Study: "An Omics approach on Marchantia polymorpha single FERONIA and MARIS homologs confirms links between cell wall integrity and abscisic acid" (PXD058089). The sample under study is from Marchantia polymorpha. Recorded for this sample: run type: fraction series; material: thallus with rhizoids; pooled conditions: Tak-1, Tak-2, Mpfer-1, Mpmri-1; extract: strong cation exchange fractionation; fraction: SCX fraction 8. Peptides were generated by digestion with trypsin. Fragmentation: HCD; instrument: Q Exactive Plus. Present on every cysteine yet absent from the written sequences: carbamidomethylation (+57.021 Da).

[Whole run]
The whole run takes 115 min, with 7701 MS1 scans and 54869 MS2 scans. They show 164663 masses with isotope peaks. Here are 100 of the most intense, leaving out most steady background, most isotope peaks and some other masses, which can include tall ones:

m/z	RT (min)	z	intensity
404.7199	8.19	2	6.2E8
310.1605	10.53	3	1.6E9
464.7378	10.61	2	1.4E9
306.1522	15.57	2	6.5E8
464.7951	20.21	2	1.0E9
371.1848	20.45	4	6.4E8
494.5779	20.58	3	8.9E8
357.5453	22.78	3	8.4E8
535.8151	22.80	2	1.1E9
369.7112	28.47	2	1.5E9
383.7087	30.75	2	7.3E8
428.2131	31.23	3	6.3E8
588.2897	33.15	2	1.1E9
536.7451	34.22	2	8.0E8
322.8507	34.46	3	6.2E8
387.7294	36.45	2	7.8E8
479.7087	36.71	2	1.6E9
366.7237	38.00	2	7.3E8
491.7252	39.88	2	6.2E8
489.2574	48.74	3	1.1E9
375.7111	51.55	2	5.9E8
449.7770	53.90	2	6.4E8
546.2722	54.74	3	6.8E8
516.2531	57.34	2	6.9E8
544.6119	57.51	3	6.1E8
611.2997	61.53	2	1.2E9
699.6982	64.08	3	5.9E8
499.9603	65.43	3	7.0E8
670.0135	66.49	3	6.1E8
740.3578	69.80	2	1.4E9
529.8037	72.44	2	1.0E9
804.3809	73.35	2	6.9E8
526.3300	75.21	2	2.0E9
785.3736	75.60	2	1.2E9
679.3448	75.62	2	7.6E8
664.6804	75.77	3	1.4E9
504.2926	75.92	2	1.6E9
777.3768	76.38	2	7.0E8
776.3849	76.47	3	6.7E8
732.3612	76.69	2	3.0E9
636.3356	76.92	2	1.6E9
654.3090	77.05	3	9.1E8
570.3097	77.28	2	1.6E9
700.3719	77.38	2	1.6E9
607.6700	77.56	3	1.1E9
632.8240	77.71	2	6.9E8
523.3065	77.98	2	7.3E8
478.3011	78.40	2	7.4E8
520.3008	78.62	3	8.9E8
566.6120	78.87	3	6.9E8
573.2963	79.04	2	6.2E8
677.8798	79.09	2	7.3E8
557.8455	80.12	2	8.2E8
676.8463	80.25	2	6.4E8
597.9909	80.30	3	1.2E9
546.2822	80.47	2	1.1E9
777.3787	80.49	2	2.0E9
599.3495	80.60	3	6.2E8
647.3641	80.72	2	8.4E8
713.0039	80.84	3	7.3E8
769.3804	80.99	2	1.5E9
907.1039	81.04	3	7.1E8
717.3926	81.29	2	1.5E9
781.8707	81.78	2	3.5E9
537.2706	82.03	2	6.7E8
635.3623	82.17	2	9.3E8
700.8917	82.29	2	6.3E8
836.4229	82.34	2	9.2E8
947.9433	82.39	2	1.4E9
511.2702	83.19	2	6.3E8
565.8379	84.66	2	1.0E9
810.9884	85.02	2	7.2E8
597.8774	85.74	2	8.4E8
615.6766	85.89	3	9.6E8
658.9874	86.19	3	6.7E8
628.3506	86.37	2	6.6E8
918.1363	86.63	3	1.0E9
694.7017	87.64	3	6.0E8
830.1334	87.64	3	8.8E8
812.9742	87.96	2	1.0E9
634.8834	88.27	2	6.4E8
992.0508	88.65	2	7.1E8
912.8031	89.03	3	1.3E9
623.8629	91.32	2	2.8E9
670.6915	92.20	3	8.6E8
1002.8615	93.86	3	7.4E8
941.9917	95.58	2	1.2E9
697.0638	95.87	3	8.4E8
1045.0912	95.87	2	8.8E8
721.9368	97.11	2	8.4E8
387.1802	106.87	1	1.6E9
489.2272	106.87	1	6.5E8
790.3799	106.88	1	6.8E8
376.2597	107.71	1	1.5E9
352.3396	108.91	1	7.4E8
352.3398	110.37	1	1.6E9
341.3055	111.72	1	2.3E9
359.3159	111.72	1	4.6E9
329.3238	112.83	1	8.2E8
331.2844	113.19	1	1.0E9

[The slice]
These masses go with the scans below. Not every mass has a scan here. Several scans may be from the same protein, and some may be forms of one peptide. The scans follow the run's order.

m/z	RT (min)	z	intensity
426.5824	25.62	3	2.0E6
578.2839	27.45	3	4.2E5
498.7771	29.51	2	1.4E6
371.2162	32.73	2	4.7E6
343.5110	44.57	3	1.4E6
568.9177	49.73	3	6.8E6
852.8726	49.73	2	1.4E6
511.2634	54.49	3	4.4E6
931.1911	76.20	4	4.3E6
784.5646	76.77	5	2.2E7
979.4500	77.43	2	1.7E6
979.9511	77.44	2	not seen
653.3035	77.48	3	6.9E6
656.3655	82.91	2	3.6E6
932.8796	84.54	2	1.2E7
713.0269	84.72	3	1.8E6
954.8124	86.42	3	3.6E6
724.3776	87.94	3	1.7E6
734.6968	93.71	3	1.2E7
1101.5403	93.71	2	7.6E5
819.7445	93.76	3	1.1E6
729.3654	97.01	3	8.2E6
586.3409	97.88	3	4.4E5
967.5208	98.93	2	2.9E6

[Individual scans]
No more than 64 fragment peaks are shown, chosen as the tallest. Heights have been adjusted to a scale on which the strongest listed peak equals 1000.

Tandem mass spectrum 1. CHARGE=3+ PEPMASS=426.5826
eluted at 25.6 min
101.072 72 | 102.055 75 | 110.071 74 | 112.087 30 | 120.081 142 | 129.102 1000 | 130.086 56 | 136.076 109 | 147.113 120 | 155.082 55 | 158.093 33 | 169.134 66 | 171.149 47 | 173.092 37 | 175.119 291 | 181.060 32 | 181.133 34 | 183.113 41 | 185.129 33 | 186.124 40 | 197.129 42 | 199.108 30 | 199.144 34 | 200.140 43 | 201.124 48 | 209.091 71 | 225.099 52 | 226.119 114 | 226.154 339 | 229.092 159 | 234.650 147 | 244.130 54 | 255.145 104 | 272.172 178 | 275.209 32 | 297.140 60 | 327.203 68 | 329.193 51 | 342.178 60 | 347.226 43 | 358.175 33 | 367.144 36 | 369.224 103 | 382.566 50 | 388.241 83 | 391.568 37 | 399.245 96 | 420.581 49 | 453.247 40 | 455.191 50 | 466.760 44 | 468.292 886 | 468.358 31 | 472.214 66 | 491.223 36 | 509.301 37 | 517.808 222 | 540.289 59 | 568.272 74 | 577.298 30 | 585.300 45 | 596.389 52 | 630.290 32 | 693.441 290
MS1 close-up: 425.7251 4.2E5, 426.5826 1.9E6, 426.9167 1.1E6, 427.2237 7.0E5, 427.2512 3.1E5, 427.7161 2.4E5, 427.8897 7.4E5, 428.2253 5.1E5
Candidate sequences:
- DKNNLPKPVPR - 98%
Peaks accounted for:
  112.087 imm(R-NH3)
  158.093 y1-NH3
  169.134 int PV-CO
  175.119 y1
  186.124 y3²⁺
  197.129 int PV
  226.119 b2-H2O
  226.154 int PK
  229.092 int NN
  234.650 y4²⁺
  244.130 b2
  255.145 y2-NH3
  272.172 y2
  342.178 int NNL
  347.226 y6²⁺
  358.175 b3
  388.241 y10³⁺
  420.581 parent-H2O³⁺
  455.191 b4-NH3
  468.292 y4
  472.214 b4
  509.301 y9-NH3²⁺
  517.808 y9²⁺
  568.272 b5-NH3
  585.300 b5
  596.389 y5
  693.441 y6

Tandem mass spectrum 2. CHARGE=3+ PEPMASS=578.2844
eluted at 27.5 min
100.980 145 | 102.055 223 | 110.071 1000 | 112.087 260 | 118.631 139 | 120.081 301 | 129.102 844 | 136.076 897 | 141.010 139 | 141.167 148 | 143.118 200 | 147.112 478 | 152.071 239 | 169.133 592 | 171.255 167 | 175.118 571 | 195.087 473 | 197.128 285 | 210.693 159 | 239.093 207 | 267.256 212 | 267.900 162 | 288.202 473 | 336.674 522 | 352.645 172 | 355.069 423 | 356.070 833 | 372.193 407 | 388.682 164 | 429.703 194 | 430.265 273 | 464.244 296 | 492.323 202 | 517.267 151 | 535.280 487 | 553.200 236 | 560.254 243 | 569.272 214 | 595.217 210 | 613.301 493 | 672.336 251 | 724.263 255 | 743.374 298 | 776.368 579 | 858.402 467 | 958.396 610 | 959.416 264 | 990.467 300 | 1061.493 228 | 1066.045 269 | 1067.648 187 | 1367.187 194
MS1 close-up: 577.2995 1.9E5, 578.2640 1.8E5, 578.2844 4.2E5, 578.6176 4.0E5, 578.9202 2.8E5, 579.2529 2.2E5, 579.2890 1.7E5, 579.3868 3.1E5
Candidate sequences:
- RQDVNYVN(deam)AHATSTR - 99%
Peaks accounted for:
  110.071 imm(H)
  112.087 imm(R-NH3)
  136.076 imm(Y)
  175.118 y1
  336.674 y6²⁺
  372.193 y7²⁺
  388.682 b6²⁺
  429.703 y8²⁺
  464.244 y4
  517.267 y5-H2O
  535.280 y5
  613.301 b5
  672.336 y6
  743.374 y7
  776.368 b6
  858.402 y8
  990.467 b8
  1061.493 b9

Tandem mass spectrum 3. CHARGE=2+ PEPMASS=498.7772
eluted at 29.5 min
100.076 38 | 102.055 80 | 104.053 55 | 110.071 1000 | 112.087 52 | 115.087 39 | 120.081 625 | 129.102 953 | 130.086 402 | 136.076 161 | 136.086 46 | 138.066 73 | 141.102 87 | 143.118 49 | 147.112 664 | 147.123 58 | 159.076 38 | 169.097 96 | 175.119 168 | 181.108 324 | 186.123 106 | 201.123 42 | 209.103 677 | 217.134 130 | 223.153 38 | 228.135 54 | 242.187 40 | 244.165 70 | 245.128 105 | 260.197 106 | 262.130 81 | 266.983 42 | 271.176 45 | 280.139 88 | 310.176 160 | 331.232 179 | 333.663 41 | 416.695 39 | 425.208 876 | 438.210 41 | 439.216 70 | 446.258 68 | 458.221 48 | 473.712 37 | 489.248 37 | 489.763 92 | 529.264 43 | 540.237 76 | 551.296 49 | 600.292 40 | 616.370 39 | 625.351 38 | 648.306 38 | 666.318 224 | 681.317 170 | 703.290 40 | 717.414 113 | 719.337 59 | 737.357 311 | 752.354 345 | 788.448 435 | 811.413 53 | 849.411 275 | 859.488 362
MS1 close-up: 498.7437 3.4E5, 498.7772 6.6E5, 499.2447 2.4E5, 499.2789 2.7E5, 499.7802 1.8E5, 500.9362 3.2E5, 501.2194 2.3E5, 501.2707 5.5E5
Candidate sequences:
- HAATGIDALK - 99%
Peaks accounted for:
  110.071 imm(H)
  129.102 y1-H2O
  130.086 y1-NH3
  147.112 y1
  159.076 int TG
  181.108 a2
  209.103 b2
  242.187 y2-H2O
  260.197 y2
  262.130 b3-H2O
  280.139 b3
  331.232 y3
  333.663 b7²⁺
  438.210 b5
  446.258 y4
  489.763 parent-H2O²⁺
  551.296 b6
  616.370 y6
  648.306 b7-H2O
  666.318 b7
  717.414 y7
  719.337 b8-H2O
  737.357 b8
  788.448 y8
  859.488 y9

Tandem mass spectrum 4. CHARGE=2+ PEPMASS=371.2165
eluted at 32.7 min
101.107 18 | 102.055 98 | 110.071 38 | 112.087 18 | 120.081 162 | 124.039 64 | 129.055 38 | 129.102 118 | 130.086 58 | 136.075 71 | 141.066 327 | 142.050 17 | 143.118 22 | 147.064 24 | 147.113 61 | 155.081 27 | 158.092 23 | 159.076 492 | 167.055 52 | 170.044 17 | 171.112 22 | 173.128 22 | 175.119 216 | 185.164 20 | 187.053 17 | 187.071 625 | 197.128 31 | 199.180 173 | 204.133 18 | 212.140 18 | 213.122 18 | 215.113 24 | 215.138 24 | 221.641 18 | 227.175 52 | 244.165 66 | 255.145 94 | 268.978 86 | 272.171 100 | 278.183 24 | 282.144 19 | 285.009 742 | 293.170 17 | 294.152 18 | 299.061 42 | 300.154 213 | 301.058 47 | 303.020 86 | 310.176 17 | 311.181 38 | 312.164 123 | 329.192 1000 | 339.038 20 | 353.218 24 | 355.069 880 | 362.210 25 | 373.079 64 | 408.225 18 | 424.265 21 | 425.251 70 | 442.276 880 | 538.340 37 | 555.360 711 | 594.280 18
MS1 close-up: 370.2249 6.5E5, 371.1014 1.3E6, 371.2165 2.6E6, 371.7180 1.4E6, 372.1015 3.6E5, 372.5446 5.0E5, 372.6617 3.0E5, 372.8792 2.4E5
Candidate sequences:
- GEILGPR - 50%
- GELLGPR - 50%
I/L variants: identical fragment masses.
Fragments explained for the leading candidate:
  102.055 imm(E)
  112.087 imm(R-NH3)
  143.118 int LG-CO
  155.081 int GP
  158.092 y1-NH3
  159.076 a2
  171.112 int LG
  175.119 y1
  187.071 b2
  199.180 int IL-CO
  221.641 y4²⁺
  227.175 int IL
  255.145 y2-NH3
  272.171 y2
  278.183 y5²⁺
  282.144 b3-H2O
  300.154 b3
  311.181 y3-H2O
  312.164 y3-NH3
  329.192 y3
  362.210 parent-H2O²⁺
  424.265 y4-H2O
  425.251 y4-NH3
  442.276 y4
  555.360 y5

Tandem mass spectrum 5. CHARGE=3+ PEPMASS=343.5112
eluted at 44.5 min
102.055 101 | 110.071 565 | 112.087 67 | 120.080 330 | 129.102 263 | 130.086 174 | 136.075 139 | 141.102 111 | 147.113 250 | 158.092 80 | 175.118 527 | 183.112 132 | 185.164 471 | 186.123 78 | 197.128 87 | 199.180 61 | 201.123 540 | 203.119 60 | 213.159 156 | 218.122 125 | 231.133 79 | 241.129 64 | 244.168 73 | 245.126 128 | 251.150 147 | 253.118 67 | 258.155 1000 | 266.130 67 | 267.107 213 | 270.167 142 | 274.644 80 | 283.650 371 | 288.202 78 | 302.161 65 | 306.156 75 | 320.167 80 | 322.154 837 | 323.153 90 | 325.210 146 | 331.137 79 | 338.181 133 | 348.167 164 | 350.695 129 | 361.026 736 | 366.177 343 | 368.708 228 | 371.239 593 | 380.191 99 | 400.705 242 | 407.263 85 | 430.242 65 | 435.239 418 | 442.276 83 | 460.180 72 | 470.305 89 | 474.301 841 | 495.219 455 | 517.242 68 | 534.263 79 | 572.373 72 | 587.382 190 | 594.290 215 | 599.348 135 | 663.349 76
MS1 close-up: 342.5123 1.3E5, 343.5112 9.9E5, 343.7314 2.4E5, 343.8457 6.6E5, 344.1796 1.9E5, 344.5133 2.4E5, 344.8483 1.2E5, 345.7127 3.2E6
Candidate sequences:
- DLHEVLM(ox)R - 99%
Peaks accounted for:
  102.055 imm(E)
  110.071 imm(H)
  112.087 imm(R-NH3)
  158.092 y1-NH3
  175.118 y1
  186.123 y3-CH4SO²⁺
  201.123 a2
  218.122 y3²⁺
  258.155 y2-CH4SO
  322.154 y2
  338.181 a3
  348.167 b3-H2O
  366.177 b3
  368.708 y6-CH4SO²⁺
  371.239 y3-CH4SO
  380.191 int LHE
  400.705 y6²⁺
  435.239 y3
  470.305 y4-CH4SO
  495.219 b4
  594.290 b5
  599.348 y5-CH4SO
  663.349 y5

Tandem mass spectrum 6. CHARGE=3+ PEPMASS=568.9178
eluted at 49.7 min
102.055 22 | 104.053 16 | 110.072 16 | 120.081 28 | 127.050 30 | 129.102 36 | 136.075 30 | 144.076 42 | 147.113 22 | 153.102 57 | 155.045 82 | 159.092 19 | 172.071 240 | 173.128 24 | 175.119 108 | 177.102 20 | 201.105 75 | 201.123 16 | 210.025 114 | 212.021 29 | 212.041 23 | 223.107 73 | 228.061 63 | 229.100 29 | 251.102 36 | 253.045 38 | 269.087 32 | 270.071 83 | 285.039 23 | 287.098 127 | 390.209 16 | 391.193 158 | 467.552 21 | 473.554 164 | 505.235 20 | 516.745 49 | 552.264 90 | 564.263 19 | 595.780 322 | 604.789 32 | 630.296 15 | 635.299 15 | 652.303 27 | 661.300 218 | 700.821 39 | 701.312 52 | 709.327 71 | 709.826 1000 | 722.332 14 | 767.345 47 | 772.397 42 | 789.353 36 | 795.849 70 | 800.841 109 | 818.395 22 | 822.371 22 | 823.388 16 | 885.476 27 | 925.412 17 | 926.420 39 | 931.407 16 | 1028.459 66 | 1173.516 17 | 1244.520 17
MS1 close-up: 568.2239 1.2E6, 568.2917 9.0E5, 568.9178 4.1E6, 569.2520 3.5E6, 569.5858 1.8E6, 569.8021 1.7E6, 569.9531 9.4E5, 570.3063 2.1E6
Candidate sequences:
- NGDPMSASRPWDSER - 99%
Peaks accounted for:
  102.055 imm(E)
  104.053 imm(M)
  144.076 a2
  155.045 b2-NH3
  159.092 imm(W)
  172.071 b2
  175.119 y1
  201.105 int PM-CO
  229.100 int PM
  269.087 b3-H2O
  270.071 b3-NH3
  287.098 b3
  391.193 y3
  473.554 y12³⁺
  516.745 y8²⁺
  552.264 y9²⁺
  595.780 y10²⁺
  661.300 y11²⁺
  700.821 y12-H2O²⁺
  701.312 y12-NH3²⁺
  709.826 y12²⁺
  767.345 y13²⁺
  789.353 y6
  795.849 y14²⁺
  1173.516 y10-NH3

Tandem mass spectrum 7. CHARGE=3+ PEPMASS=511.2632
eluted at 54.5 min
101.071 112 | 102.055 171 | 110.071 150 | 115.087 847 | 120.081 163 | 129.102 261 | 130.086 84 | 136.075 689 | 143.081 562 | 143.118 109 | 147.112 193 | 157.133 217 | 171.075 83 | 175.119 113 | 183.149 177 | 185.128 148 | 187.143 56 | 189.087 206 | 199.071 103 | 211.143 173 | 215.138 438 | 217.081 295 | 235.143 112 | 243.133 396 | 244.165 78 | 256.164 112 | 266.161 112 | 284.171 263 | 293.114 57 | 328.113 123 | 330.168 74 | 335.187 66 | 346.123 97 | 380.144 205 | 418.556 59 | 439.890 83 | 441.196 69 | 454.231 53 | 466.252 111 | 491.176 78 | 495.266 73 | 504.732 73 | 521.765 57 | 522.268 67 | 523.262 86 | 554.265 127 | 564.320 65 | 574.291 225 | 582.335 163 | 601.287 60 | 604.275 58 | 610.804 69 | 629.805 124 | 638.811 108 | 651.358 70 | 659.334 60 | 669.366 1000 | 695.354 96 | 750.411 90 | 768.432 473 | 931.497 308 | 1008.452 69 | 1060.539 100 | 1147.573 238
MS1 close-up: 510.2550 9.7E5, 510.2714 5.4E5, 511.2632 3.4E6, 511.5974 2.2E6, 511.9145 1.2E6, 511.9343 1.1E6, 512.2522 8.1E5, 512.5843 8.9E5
Candidate sequences:
- AALESEYVSANLHK - 99%
Peaks accounted for:
  102.055 imm(E)
  110.071 imm(H)
  115.087 a2
  129.102 y1-H2O
  130.086 y1-NH3
  136.075 imm(Y)
  143.081 b2
  147.112 y1
  157.133 int AL-CO
  185.128 int AL
  189.087 int ES-CO
  199.071 int ES-H2O
  215.138 int LE-CO
  217.081 int ES
  243.133 int LE
  256.164 b3
  266.161 y2-H2O
  284.171 y2
  293.114 int EY
  328.113 int ESE-H2O
  330.168 int LES
  335.187 y6²⁺
  346.123 int ESE
  380.144 int SEY
  454.231 b5-H2O
  466.252 y8²⁺
  521.765 y9-H2O²⁺
  522.268 y9-H2O²⁺ M+1
  574.291 y10²⁺
  582.335 y5
  601.287 b6
  629.805 y11-H2O²⁺
  638.811 y11²⁺
  651.358 y6-H2O
  669.366 y6
  695.354 y12²⁺
  768.432 y7
  931.497 y8
  1060.539 y9
  1147.573 y10

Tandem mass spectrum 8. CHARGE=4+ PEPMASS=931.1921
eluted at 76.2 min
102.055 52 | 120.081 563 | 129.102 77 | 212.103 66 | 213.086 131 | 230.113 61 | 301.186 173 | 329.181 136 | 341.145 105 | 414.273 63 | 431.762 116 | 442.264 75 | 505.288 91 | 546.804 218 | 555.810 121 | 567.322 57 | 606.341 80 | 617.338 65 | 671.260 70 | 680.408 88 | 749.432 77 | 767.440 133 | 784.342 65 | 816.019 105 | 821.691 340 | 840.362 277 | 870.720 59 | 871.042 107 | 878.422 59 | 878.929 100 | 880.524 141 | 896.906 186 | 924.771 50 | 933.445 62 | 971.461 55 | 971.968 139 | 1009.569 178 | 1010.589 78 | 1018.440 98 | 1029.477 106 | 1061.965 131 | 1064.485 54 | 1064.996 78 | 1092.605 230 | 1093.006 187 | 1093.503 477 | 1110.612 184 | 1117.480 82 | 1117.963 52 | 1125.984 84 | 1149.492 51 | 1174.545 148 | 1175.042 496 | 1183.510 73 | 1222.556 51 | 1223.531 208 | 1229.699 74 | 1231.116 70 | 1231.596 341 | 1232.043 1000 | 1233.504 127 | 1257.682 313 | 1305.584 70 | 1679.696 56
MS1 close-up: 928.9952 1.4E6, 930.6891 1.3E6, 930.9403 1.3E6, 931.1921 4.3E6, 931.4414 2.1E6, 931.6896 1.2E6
Candidate sequences: not identified

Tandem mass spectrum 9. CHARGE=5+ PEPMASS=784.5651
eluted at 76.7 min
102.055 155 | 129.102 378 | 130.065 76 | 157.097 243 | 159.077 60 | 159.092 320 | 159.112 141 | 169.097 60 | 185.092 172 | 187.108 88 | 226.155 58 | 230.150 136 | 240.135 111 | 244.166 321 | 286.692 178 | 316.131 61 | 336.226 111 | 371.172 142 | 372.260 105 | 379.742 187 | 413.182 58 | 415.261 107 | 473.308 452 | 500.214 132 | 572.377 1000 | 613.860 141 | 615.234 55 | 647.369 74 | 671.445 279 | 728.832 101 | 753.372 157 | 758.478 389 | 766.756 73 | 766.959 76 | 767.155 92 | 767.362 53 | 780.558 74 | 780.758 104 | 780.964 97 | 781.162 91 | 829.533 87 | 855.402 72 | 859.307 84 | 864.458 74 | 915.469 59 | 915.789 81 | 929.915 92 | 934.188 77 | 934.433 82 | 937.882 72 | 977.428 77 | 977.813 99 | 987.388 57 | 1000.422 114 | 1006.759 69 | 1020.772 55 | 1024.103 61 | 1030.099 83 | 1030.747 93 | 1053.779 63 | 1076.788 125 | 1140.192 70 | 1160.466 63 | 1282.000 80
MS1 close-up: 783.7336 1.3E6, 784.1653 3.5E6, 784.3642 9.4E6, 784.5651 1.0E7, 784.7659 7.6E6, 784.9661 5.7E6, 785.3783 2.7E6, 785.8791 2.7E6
Candidate sequences: no peptide assigned

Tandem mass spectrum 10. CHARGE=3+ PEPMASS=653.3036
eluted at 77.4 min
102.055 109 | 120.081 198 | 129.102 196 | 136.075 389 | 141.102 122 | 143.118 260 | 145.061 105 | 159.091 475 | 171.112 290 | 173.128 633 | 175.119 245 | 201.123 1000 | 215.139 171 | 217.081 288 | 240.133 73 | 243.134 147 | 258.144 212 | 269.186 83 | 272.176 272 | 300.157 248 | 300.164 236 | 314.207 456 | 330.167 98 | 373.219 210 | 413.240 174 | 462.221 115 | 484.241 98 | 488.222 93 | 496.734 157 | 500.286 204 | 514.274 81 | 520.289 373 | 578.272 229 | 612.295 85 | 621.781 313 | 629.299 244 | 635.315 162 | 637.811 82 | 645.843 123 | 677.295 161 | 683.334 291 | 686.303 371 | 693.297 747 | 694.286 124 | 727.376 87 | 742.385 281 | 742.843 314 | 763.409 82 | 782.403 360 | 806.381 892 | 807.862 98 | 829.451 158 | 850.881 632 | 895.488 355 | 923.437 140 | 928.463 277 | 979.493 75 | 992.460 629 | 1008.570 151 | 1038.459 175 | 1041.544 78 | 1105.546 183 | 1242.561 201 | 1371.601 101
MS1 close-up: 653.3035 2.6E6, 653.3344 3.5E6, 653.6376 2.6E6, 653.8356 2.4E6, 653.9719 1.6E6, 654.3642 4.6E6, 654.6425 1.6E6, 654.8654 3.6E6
Candidate sequences:
- SGISEIEGFDCKDFPTR - 99%
Peaks accounted for:
  102.055 imm(E)
  120.081 imm(F)
  145.061 b2
  175.119 y1
  240.133 b3-H2O
  258.144 b3
  300.157 int IEG
  330.167 int ISE
  373.219 y3
  462.221 y7²⁺
  520.289 y4
  621.781 y10²⁺
  635.315 y5
  677.295 y11-H2O²⁺
  686.303 y11²⁺
  742.843 y12²⁺
  763.409 y6
  850.881 y14²⁺
  923.437 y7
  1038.459 y8
  1242.561 y10
  1371.601 y11

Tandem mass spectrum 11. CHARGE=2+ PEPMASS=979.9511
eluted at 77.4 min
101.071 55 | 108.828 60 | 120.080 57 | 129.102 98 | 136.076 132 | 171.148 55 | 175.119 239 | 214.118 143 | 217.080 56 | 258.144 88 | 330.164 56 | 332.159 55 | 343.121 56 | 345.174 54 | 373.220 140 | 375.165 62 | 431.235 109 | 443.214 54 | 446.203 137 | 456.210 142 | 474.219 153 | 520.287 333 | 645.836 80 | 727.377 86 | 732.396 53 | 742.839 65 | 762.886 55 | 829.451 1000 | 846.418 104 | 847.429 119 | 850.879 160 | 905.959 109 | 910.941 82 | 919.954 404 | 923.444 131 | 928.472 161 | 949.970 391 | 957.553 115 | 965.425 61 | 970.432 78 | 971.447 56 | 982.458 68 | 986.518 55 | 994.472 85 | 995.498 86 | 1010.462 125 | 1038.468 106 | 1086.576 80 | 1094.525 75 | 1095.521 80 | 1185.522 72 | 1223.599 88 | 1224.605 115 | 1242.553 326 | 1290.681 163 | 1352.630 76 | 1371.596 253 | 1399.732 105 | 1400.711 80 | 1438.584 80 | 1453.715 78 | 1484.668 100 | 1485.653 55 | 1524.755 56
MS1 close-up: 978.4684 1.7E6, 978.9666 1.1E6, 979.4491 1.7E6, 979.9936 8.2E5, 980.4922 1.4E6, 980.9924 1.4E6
Candidate sequences:
- SGISEIEGFDCKDFPTR picked at isotope +1 - 99%
Peaks accounted for:
  120.080 imm(F)
  175.119 y1
  258.144 b3
  330.164 int ISE
  345.174 b4
  373.220 y3
  456.210 b5-H2O
  474.219 b5
  520.287 y4
  742.839 y12²⁺
  850.879 y14²⁺
  923.444 y7
  970.432 parent-H2O²⁺
  1038.468 y8
  1185.522 y9
  1242.553 y10
  1371.596 y11
  1484.668 y12

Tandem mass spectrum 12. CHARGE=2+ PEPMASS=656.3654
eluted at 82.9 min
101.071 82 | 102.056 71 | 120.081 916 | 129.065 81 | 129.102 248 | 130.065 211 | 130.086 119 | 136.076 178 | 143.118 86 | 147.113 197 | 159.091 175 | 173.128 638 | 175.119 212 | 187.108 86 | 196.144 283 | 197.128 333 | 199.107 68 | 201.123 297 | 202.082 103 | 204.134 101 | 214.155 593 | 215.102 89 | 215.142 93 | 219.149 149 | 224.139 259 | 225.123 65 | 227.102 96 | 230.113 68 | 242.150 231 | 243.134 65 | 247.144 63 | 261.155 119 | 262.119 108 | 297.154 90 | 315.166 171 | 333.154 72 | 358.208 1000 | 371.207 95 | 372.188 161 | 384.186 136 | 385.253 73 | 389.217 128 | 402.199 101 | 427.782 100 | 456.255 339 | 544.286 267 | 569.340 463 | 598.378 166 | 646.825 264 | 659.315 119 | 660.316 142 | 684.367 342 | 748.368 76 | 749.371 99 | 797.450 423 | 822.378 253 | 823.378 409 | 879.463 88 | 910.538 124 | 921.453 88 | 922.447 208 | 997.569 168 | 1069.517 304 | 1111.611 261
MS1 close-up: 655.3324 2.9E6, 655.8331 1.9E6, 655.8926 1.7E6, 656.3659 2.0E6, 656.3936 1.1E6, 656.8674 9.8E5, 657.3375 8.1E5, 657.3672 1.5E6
Candidate sequences:
- SINSLLDLPSPR - 99%
Peaks accounted for:
  173.128 a2
  175.119 y1
  201.123 b2
  297.154 b3-H2O
  315.166 b3
  384.186 b4-H2O
  402.199 b4
  456.255 y4
  569.340 y5
  684.367 y6
  797.450 y7
  910.538 y8
  997.569 y9
  1111.611 y10
Another precursor seems to contribute: QLFVYDWPGGK, charge 2, m/z 655.33; its peaks: y1 147.113, y2 204.134, b2 242.150, y3 261.155, y4 358.208, b3 389.217, y5 544.286, y6 659.315, y7 822.378

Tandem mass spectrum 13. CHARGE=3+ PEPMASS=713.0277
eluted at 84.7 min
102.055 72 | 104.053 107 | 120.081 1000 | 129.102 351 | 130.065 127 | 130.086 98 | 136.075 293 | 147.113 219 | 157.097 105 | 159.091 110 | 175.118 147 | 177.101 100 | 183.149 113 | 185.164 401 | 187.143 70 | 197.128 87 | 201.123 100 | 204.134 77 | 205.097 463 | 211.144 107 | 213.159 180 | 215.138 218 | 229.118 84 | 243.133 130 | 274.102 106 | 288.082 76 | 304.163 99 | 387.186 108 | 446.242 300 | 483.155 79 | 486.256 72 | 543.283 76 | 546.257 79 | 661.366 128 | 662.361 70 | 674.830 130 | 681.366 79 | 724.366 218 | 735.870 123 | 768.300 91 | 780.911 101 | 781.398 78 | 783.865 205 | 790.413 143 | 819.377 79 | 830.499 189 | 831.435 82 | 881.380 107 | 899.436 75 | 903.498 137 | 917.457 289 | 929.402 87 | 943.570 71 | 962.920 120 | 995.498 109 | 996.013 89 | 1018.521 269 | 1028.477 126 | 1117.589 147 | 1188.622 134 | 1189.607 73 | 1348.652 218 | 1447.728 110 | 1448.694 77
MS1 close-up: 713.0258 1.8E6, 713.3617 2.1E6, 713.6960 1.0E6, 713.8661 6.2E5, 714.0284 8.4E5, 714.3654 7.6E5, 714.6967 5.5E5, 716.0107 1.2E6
Candidate sequences:
- FGVGDTIVCAVDLESKPMAK - 99%
Peaks accounted for:
  102.055 imm(E)
  104.053 imm(M)
  120.081 imm(F)
  129.102 y1-H2O
  130.086 y1-NH3
  147.113 y1
  157.097 int GV
  177.101 a2
  185.164 int IV-CO
  187.143 int TI-CO
  197.128 int TI-H2O
  201.123 y2-NH3
  205.097 b2
  213.159 int IV
  215.138 int TI
  229.118 int DL
  243.133 int LE
  274.102 int GDT
  304.163 b3
  387.186 int GDTI
  446.242 y4
  661.366 y6
  674.830 y12²⁺
  724.366 y13²⁺
  780.911 y14²⁺
  790.413 y7
  831.435 y15²⁺
  903.498 y8
  917.457 y17²⁺
  995.498 y19²⁺
  1018.521 y9
  1117.589 y10
  1188.622 y11
  1348.652 y12
  1447.728 y13

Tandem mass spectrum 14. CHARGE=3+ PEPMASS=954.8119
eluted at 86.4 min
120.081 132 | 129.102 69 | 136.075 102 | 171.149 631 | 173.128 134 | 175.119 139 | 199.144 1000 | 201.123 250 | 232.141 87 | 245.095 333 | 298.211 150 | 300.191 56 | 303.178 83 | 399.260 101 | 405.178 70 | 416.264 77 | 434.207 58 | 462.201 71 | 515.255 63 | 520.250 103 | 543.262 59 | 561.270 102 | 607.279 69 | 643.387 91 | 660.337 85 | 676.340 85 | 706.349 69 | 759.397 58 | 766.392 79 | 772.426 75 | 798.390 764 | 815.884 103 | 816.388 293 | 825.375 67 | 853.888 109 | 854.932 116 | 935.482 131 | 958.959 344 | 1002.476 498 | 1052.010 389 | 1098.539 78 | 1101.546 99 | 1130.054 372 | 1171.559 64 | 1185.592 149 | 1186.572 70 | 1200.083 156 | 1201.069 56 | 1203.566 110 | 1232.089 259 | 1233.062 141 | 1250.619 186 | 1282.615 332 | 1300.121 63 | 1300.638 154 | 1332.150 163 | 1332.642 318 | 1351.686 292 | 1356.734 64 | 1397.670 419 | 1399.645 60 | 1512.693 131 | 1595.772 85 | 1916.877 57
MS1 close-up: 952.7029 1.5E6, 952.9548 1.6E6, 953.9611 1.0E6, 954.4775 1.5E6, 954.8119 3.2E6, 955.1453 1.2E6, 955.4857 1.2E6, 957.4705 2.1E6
Candidate sequences:
- VVVTGM(ox)GVVSPLGHDPDSYYENLLAGR picked at isotope +1 - 99%
Peaks accounted for:
  136.075 imm(Y)
  171.149 a2
  173.128 int VT-CO
  175.119 y1
  199.144 b2
  201.123 int VT
  232.141 y2
  298.211 b3
  300.191 int VVT
  303.178 y3
  399.260 b4
  405.178 int VTGM(ox)
  416.264 y4
  520.250 int PLGHD
  643.387 y6
  660.337 b7
  759.397 b8
  772.426 y7
  816.388 y14-H2O²⁺
  825.375 y14²⁺
  853.888 y15²⁺
  935.482 y8
  958.959 y17²⁺
  1002.476 y18²⁺
  1052.010 y19²⁺
  1098.539 y9
  1101.546 y20²⁺
  1130.054 y21²⁺
  1185.592 y10
  1200.083 y23-CH4SO²⁺
  1203.566 y22²⁺
  1232.089 y23²⁺
  1282.615 y24²⁺
  1300.638 y11
  1332.150 y25²⁺
  1332.642 y25²⁺ M+1
  1397.670 y12
  1512.693 y13
  1916.877 y17

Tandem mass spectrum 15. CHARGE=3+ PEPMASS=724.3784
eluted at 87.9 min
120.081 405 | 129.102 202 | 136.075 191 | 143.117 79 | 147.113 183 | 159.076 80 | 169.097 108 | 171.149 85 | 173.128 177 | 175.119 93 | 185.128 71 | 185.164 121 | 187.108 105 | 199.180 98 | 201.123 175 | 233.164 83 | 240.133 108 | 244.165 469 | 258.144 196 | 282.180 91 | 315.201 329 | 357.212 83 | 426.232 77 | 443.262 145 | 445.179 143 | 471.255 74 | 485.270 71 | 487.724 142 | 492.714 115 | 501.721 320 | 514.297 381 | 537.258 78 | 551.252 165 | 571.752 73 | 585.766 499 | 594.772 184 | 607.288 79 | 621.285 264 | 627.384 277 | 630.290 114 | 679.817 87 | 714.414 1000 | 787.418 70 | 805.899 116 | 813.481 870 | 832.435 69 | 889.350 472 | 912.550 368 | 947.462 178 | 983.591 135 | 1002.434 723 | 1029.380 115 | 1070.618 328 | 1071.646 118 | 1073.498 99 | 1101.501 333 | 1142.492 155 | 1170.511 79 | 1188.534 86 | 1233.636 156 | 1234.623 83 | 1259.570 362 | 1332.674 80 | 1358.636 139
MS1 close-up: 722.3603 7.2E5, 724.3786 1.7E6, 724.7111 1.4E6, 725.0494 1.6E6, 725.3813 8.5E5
Candidate sequences:
- TEERDEELVSAVVSLAQAPK - 99%
Peaks accounted for:
  129.102 y1-H2O
  147.113 y1
  159.076 int SA
  169.097 int AP
  173.128 int SL-CO
  185.128 int LA
  187.108 int VS
  201.123 int SL
  240.133 int VSA-H2O
  244.165 y2
  258.144 int VSA
  315.201 y3
  357.212 int VSAV
  426.232 y4-NH3
  443.262 y4
  445.179 b7²⁺
  492.714 b8-H2O²⁺
  501.721 b8²⁺
  514.297 y5
  551.252 b9²⁺
  585.766 b10-H2O²⁺
  594.772 b10²⁺
  621.285 b11-H2O²⁺
  627.384 y6
  630.290 b11²⁺
  679.817 b12²⁺
  714.414 y7
  813.481 y8
  889.350 b7
  912.550 y9
  983.591 y10
  1002.434 b8
  1070.618 y11
  1101.501 b9
  1188.534 b10
  1259.570 b11
  1358.636 b12

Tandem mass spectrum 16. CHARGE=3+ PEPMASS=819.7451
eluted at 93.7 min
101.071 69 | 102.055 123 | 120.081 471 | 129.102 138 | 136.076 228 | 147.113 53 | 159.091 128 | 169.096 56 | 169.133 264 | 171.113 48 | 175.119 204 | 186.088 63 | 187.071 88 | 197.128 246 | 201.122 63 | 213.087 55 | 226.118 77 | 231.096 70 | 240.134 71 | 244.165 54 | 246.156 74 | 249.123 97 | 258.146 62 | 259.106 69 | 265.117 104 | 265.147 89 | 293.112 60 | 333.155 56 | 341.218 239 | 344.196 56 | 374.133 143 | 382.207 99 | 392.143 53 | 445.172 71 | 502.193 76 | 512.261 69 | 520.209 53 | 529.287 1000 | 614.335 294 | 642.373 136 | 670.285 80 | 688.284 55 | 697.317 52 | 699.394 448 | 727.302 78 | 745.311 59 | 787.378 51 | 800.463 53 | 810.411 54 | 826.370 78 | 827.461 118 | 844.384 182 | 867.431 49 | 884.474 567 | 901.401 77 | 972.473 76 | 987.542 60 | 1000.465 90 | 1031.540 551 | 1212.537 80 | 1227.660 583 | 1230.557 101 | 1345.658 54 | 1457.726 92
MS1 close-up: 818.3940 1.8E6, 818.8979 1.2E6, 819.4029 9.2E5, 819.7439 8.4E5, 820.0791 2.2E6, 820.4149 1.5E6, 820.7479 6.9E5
Candidate sequences:
- EFDAGPAGVGVTEPVFGQGLPWAR - 99%
Peaks accounted for:
  101.071 imm(Q)
  102.055 a1
  120.081 imm(F)
  159.091 imm(W)
  169.096 int PA
  169.133 int PV-CO
  171.113 int GL
  175.119 y1
  186.088 int GQ
  187.071 int DA
  197.128 int PV
  201.122 int VT
  213.087 int TE-H2O
  226.118 int AGP
  231.096 int TE
  240.134 int GVT-H2O
  246.156 y2
  249.123 a2
  258.146 int GVT
  259.106 b2-H2O
  265.147 y4²⁺
  333.155 int FGQ
  344.196 int PVF
  374.133 b3-H2O
  382.207 int PAGVG
  392.143 b3
  445.172 b4-H2O
  502.193 b5-H2O
  512.261 y4-NH3
  520.209 b5
  529.287 y4
  614.335 y11²⁺
  642.373 y5
  670.285 b7-H2O
  688.284 b7
  699.394 y6
  727.302 b8-H2O
  745.311 b8
  810.411 y7-NH3
  826.370 b9-H2O
  827.461 y7
  844.384 b9
  867.431 y8-NH3
  884.474 y8
  901.401 b10
  972.473 a11
  1000.465 b11
  1031.540 y9
  1212.537 b13-H2O
  1227.660 y11
  1230.557 b13
  1457.726 y13

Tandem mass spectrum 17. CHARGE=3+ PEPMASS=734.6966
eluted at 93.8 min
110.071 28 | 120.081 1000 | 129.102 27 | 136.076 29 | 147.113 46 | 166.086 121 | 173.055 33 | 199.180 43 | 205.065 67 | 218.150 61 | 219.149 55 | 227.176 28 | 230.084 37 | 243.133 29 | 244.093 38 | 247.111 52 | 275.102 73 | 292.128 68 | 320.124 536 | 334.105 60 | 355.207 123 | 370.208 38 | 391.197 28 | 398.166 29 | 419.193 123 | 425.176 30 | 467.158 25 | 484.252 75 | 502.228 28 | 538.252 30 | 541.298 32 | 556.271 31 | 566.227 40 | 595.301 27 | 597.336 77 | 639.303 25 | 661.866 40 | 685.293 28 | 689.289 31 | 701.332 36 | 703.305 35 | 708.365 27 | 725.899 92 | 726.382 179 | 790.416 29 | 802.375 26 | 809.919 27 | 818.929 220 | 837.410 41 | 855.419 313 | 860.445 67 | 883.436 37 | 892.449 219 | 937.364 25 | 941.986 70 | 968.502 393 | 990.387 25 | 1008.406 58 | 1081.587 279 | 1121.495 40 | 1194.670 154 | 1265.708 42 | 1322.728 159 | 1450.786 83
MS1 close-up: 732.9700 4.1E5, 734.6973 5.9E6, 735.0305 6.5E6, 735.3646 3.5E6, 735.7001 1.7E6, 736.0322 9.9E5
Candidate sequences:
- DGFVM(ox)GEGAGALLLEELEHAK - 99%
Peaks accounted for:
  110.071 imm(H)
  120.081 imm(F)
  129.102 y1-H2O
  147.113 y1
  173.055 b2
  199.180 int LL-CO
  205.065 int M(ox)G
  218.150 y2
  227.176 int LL
  243.133 int LE
  244.093 int GEG
  247.111 int VM(ox)
  292.128 a3
  320.124 b3
  334.105 int M(ox)GE
  355.207 y3
  391.197 a4
  419.193 b4
  484.252 y4
  502.228 b5-CH4SO
  541.298 y9²⁺
  566.227 b5
  597.336 y5
  661.866 y12²⁺
  708.365 y6-H2O
  725.899 y14²⁺
  726.382 y6
  790.416 y15²⁺
  809.919 y16-H2O²⁺
  818.929 y16²⁺
  837.410 y7-H2O
  855.419 y7
  860.445 y17-CH4SO²⁺
  883.436 y17-H2O²⁺
  892.449 y17²⁺
  937.364 b10
  941.986 y18²⁺
  968.502 y8
  990.387 b11-H2O
  1008.406 b11
  1081.587 y9
  1121.495 b12
  1194.670 y10
  1265.708 y11
  1322.728 y12
  1450.786 y14

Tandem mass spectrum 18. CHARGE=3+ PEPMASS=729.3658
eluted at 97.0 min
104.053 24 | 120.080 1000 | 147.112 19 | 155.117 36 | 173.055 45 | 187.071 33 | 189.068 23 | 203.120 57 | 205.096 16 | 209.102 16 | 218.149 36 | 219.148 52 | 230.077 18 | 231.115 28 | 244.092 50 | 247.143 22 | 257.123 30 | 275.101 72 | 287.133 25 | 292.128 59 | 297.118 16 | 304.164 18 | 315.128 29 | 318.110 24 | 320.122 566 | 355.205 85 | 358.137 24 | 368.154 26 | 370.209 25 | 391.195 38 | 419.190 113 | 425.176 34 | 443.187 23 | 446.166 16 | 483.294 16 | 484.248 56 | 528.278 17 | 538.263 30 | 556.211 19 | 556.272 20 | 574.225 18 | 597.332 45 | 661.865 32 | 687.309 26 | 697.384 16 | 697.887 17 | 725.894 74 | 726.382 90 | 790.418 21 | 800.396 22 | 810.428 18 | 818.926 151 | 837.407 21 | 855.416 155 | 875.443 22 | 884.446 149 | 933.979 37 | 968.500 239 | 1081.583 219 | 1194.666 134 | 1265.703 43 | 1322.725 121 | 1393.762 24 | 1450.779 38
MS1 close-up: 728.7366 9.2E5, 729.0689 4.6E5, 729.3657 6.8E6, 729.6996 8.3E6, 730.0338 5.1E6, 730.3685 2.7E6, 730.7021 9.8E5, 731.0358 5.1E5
Relative to scan 17, the neutral mass is about 15.99 Da lighter. Shared peaks include that scan's y10, y11, y12, y12²⁺, y14, y14²⁺, y15²⁺ and y16²⁺. Shifted by that mass, divided by the ion's charge: scan 17's y17²⁺ to 884.446, y18²⁺ to 933.979.
Candidate sequences:
- DGFVMGEGAGALLLEELEHAK - 99%
Peaks accounted for:
  104.053 imm(M)
  120.080 imm(F)
  147.112 y1
  173.055 b2
  187.071 int GE
  189.068 int MG
  203.120 int VM-CO
  205.096 int GF
  209.102 int HA
  218.149 y2
  219.148 int FV-CO
  231.115 int VM
  244.092 int GEG
  247.143 int FV
  257.123 int GAGA
  292.128 a3
  304.164 int GFV
  315.128 int GEGA
  318.110 int MGE
  320.122 b3
  355.205 y3
  391.195 a4
  419.190 b4
  484.248 y4
  597.332 y5
  661.865 y12²⁺
  697.384 y13²⁺
  697.887 y13²⁺ M+1
  725.894 y14²⁺
  790.418 y15²⁺
  818.926 y16²⁺
  837.407 y7-H2O
  855.416 y7
  875.443 y17-H2O²⁺
  884.446 y17²⁺
  933.979 y18²⁺
  968.500 y8
  1081.583 y9
  1194.666 y10
  1265.703 y11
  1322.725 y12
  1393.762 y13
  1450.779 y14

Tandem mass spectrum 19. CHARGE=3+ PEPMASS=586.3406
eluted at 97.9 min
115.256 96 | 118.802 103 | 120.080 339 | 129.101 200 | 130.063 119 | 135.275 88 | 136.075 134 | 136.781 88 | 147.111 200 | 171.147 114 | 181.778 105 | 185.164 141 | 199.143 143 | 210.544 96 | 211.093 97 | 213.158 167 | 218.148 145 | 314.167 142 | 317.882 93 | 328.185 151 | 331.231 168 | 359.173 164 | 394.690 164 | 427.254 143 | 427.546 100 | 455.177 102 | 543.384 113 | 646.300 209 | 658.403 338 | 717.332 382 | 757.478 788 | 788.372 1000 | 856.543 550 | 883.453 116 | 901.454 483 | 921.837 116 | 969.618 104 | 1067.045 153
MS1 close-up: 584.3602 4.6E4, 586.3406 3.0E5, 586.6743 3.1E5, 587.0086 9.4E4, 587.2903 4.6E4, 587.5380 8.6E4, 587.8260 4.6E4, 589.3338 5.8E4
Candidate sequences:
- KDTDSVAAIVVDVLLAK - 99%
Peaks accounted for:
  129.101 y1-H2O
  147.111 y1
  171.147 int VV-CO
  185.164 int IV-CO
  199.143 int VV
  213.158 int IV
  218.148 y2
  314.167 int VVD
  328.185 int DVL
  331.231 y3
  359.173 b7²⁺
  394.690 b8²⁺
  427.254 int IVVD
  543.384 y5
  646.300 b6
  658.403 y6
  717.332 b7
  757.478 y7
  788.372 b8
  856.543 y8
  883.453 b9-H2O
  901.454 b9
  969.618 y9

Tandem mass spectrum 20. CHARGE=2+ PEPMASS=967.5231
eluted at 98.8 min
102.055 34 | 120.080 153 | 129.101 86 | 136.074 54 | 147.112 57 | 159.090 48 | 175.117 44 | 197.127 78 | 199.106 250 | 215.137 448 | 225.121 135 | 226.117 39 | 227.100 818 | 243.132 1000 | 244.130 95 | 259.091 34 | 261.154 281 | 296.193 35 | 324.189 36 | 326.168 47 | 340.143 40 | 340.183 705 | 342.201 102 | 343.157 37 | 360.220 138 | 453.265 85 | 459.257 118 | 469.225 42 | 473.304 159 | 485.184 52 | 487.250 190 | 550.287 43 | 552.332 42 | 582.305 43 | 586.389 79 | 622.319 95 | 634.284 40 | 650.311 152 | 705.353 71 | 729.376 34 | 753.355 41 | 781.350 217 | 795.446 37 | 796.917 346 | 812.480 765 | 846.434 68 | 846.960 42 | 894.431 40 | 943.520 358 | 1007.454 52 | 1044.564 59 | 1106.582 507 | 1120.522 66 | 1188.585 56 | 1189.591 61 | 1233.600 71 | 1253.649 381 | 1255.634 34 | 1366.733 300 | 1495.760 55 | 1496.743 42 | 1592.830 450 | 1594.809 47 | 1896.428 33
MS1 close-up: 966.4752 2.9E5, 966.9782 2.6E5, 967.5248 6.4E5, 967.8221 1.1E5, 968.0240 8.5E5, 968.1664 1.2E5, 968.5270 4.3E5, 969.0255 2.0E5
Candidate sequences:
- ELVPELFYMPEILVNK - 99%
Peaks accounted for:
  102.055 a1
  120.080 imm(F)
  129.101 y1-H2O
  136.074 imm(Y)
  147.112 y1
  197.127 int VP
  199.106 int PE-CO
  215.137 a2
  225.121 b2-H2O
  227.100 int PE
  243.132 b2
  244.130 y2-NH3
  261.154 y2
  324.189 b3-H2O
  326.168 int VPE
  340.183 int PEL
  342.201 b3
  360.220 y3
  453.265 int PEIL
  473.304 y4
  487.250 int PELF
  550.287 b5-H2O
  552.332 int PEILV
  586.389 y5
  650.311 int PELFY
  781.350 int PELFYM
  796.917 y13²⁺
  812.480 y7
  943.520 y8
  1106.582 y9
  1253.649 y10
  1366.733 y11
  1592.830 y13

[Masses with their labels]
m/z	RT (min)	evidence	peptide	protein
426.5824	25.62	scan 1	DKNNLPKPVPR	SPRY domain-containing protein (A0A176WAG5)
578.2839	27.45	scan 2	RQDVNYVN(deam)AHATSTR	beta-ketoacyl-[acyl-carrier-protein] synthase I (A0AAF6BMT1)
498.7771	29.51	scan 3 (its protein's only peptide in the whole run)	HAATGIDALK	CCAAT-binding factor domain-containing protein (A0A176VEJ2) (rests on one peptide)
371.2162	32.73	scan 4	GEILGPR (I or L uncertain)	SPRY domain-containing protein (A0A176WAG5)
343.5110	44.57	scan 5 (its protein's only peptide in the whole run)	DLHEVLM(ox)R	Beta-galactosidase (A0A2R6WK50) (rests on one peptide)
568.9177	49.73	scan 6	NGDPMSASRPWDSER	beta-ketoacyl-[acyl-carrier-protein] synthase I (A0AAF6BMT1)
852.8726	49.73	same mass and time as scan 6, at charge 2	NGDPMSASRPWDSER	beta-ketoacyl-[acyl-carrier-protein] synthase I (A0AAF6BMT1)
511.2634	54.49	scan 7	AALESEYVSANLHK	DUF4704 domain-containing protein (A0AAF6BSM7)
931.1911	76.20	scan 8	unknown	-
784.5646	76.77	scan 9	unknown	-
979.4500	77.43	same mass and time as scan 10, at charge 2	SGISEIEGFDCKDFPTR	beta-ketoacyl-[acyl-carrier-protein] synthase I (A0AAF6BMT1)
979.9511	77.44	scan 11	SGISEIEGFDCKDFPTR picked at isotope +1	beta-ketoacyl-[acyl-carrier-protein] synthase I (A0AAF6BMT1)
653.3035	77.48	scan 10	SGISEIEGFDCKDFPTR	beta-ketoacyl-[acyl-carrier-protein] synthase I (A0AAF6BMT1)
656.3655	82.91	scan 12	SINSLLDLPSPR	DUF4704 domain-containing protein (A0AAF6BSM7)
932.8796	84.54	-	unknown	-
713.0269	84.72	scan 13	FGVGDTIVCAVDLESKPMAK	SPRY domain-containing protein (A0A176WAG5)
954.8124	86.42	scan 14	VVVTGM(ox)GVVSPLGHDPDSYYENLLAGR picked at isotope +1	beta-ketoacyl-[acyl-carrier-protein] synthase I (A0AAF6BMT1)
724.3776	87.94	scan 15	TEERDEELVSAVVSLAQAPK	DUF4704 domain-containing protein (A0AAF6BSM7)
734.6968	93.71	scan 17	DGFVM(ox)GEGAGALLLEELEHAK	beta-ketoacyl-[acyl-carrier-protein] synthase I (A0AAF6BMT1)
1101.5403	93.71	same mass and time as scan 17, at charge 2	DGFVM(ox)GEGAGALLLEELEHAK	beta-ketoacyl-[acyl-carrier-protein] synthase I (A0AAF6BMT1)
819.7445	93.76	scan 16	EFDAGPAGVGVTEPVFGQGLPWAR	SPRY domain-containing protein (A0A176WAG5)
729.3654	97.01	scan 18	DGFVMGEGAGALLLEELEHAK	beta-ketoacyl-[acyl-carrier-protein] synthase I (A0AAF6BMT1)
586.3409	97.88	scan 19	KDTDSVAAIVVDVLLAK	DUF4704 domain-containing protein (A0AAF6BSM7)
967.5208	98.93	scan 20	ELVPELFYMPEILVNK	DUF4704 domain-containing protein (A0AAF6BSM7)

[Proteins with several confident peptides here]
- Scans 1, 4, 13 and 16: 4 peptides of SPRY domain-containing protein (AXG93_1112s1270, A0A176WAG5). These scans cover residues 236-255, 270-293, 525-535 and 601-607 of its 903 residues.
- Scans 2, 6, 10, 11, 14, 17 and 18: 5 peptides of beta-ketoacyl-[acyl-carrier-protein] synthase I (Mp_6g02510, A0AAF6BMT1). These scans cover residues 168-211, 377-412 and 459-473 of its 582 residues.
- Scans 7, 12, 15, 19 and 20: 5 peptides of DUF4704 domain-containing protein (Mp_6g16270, A0AAF6BSM7). These scans cover residues 404-420, 984-1003, 1666-1677, 2655-2670 and 2705-2718 of its 3271 residues.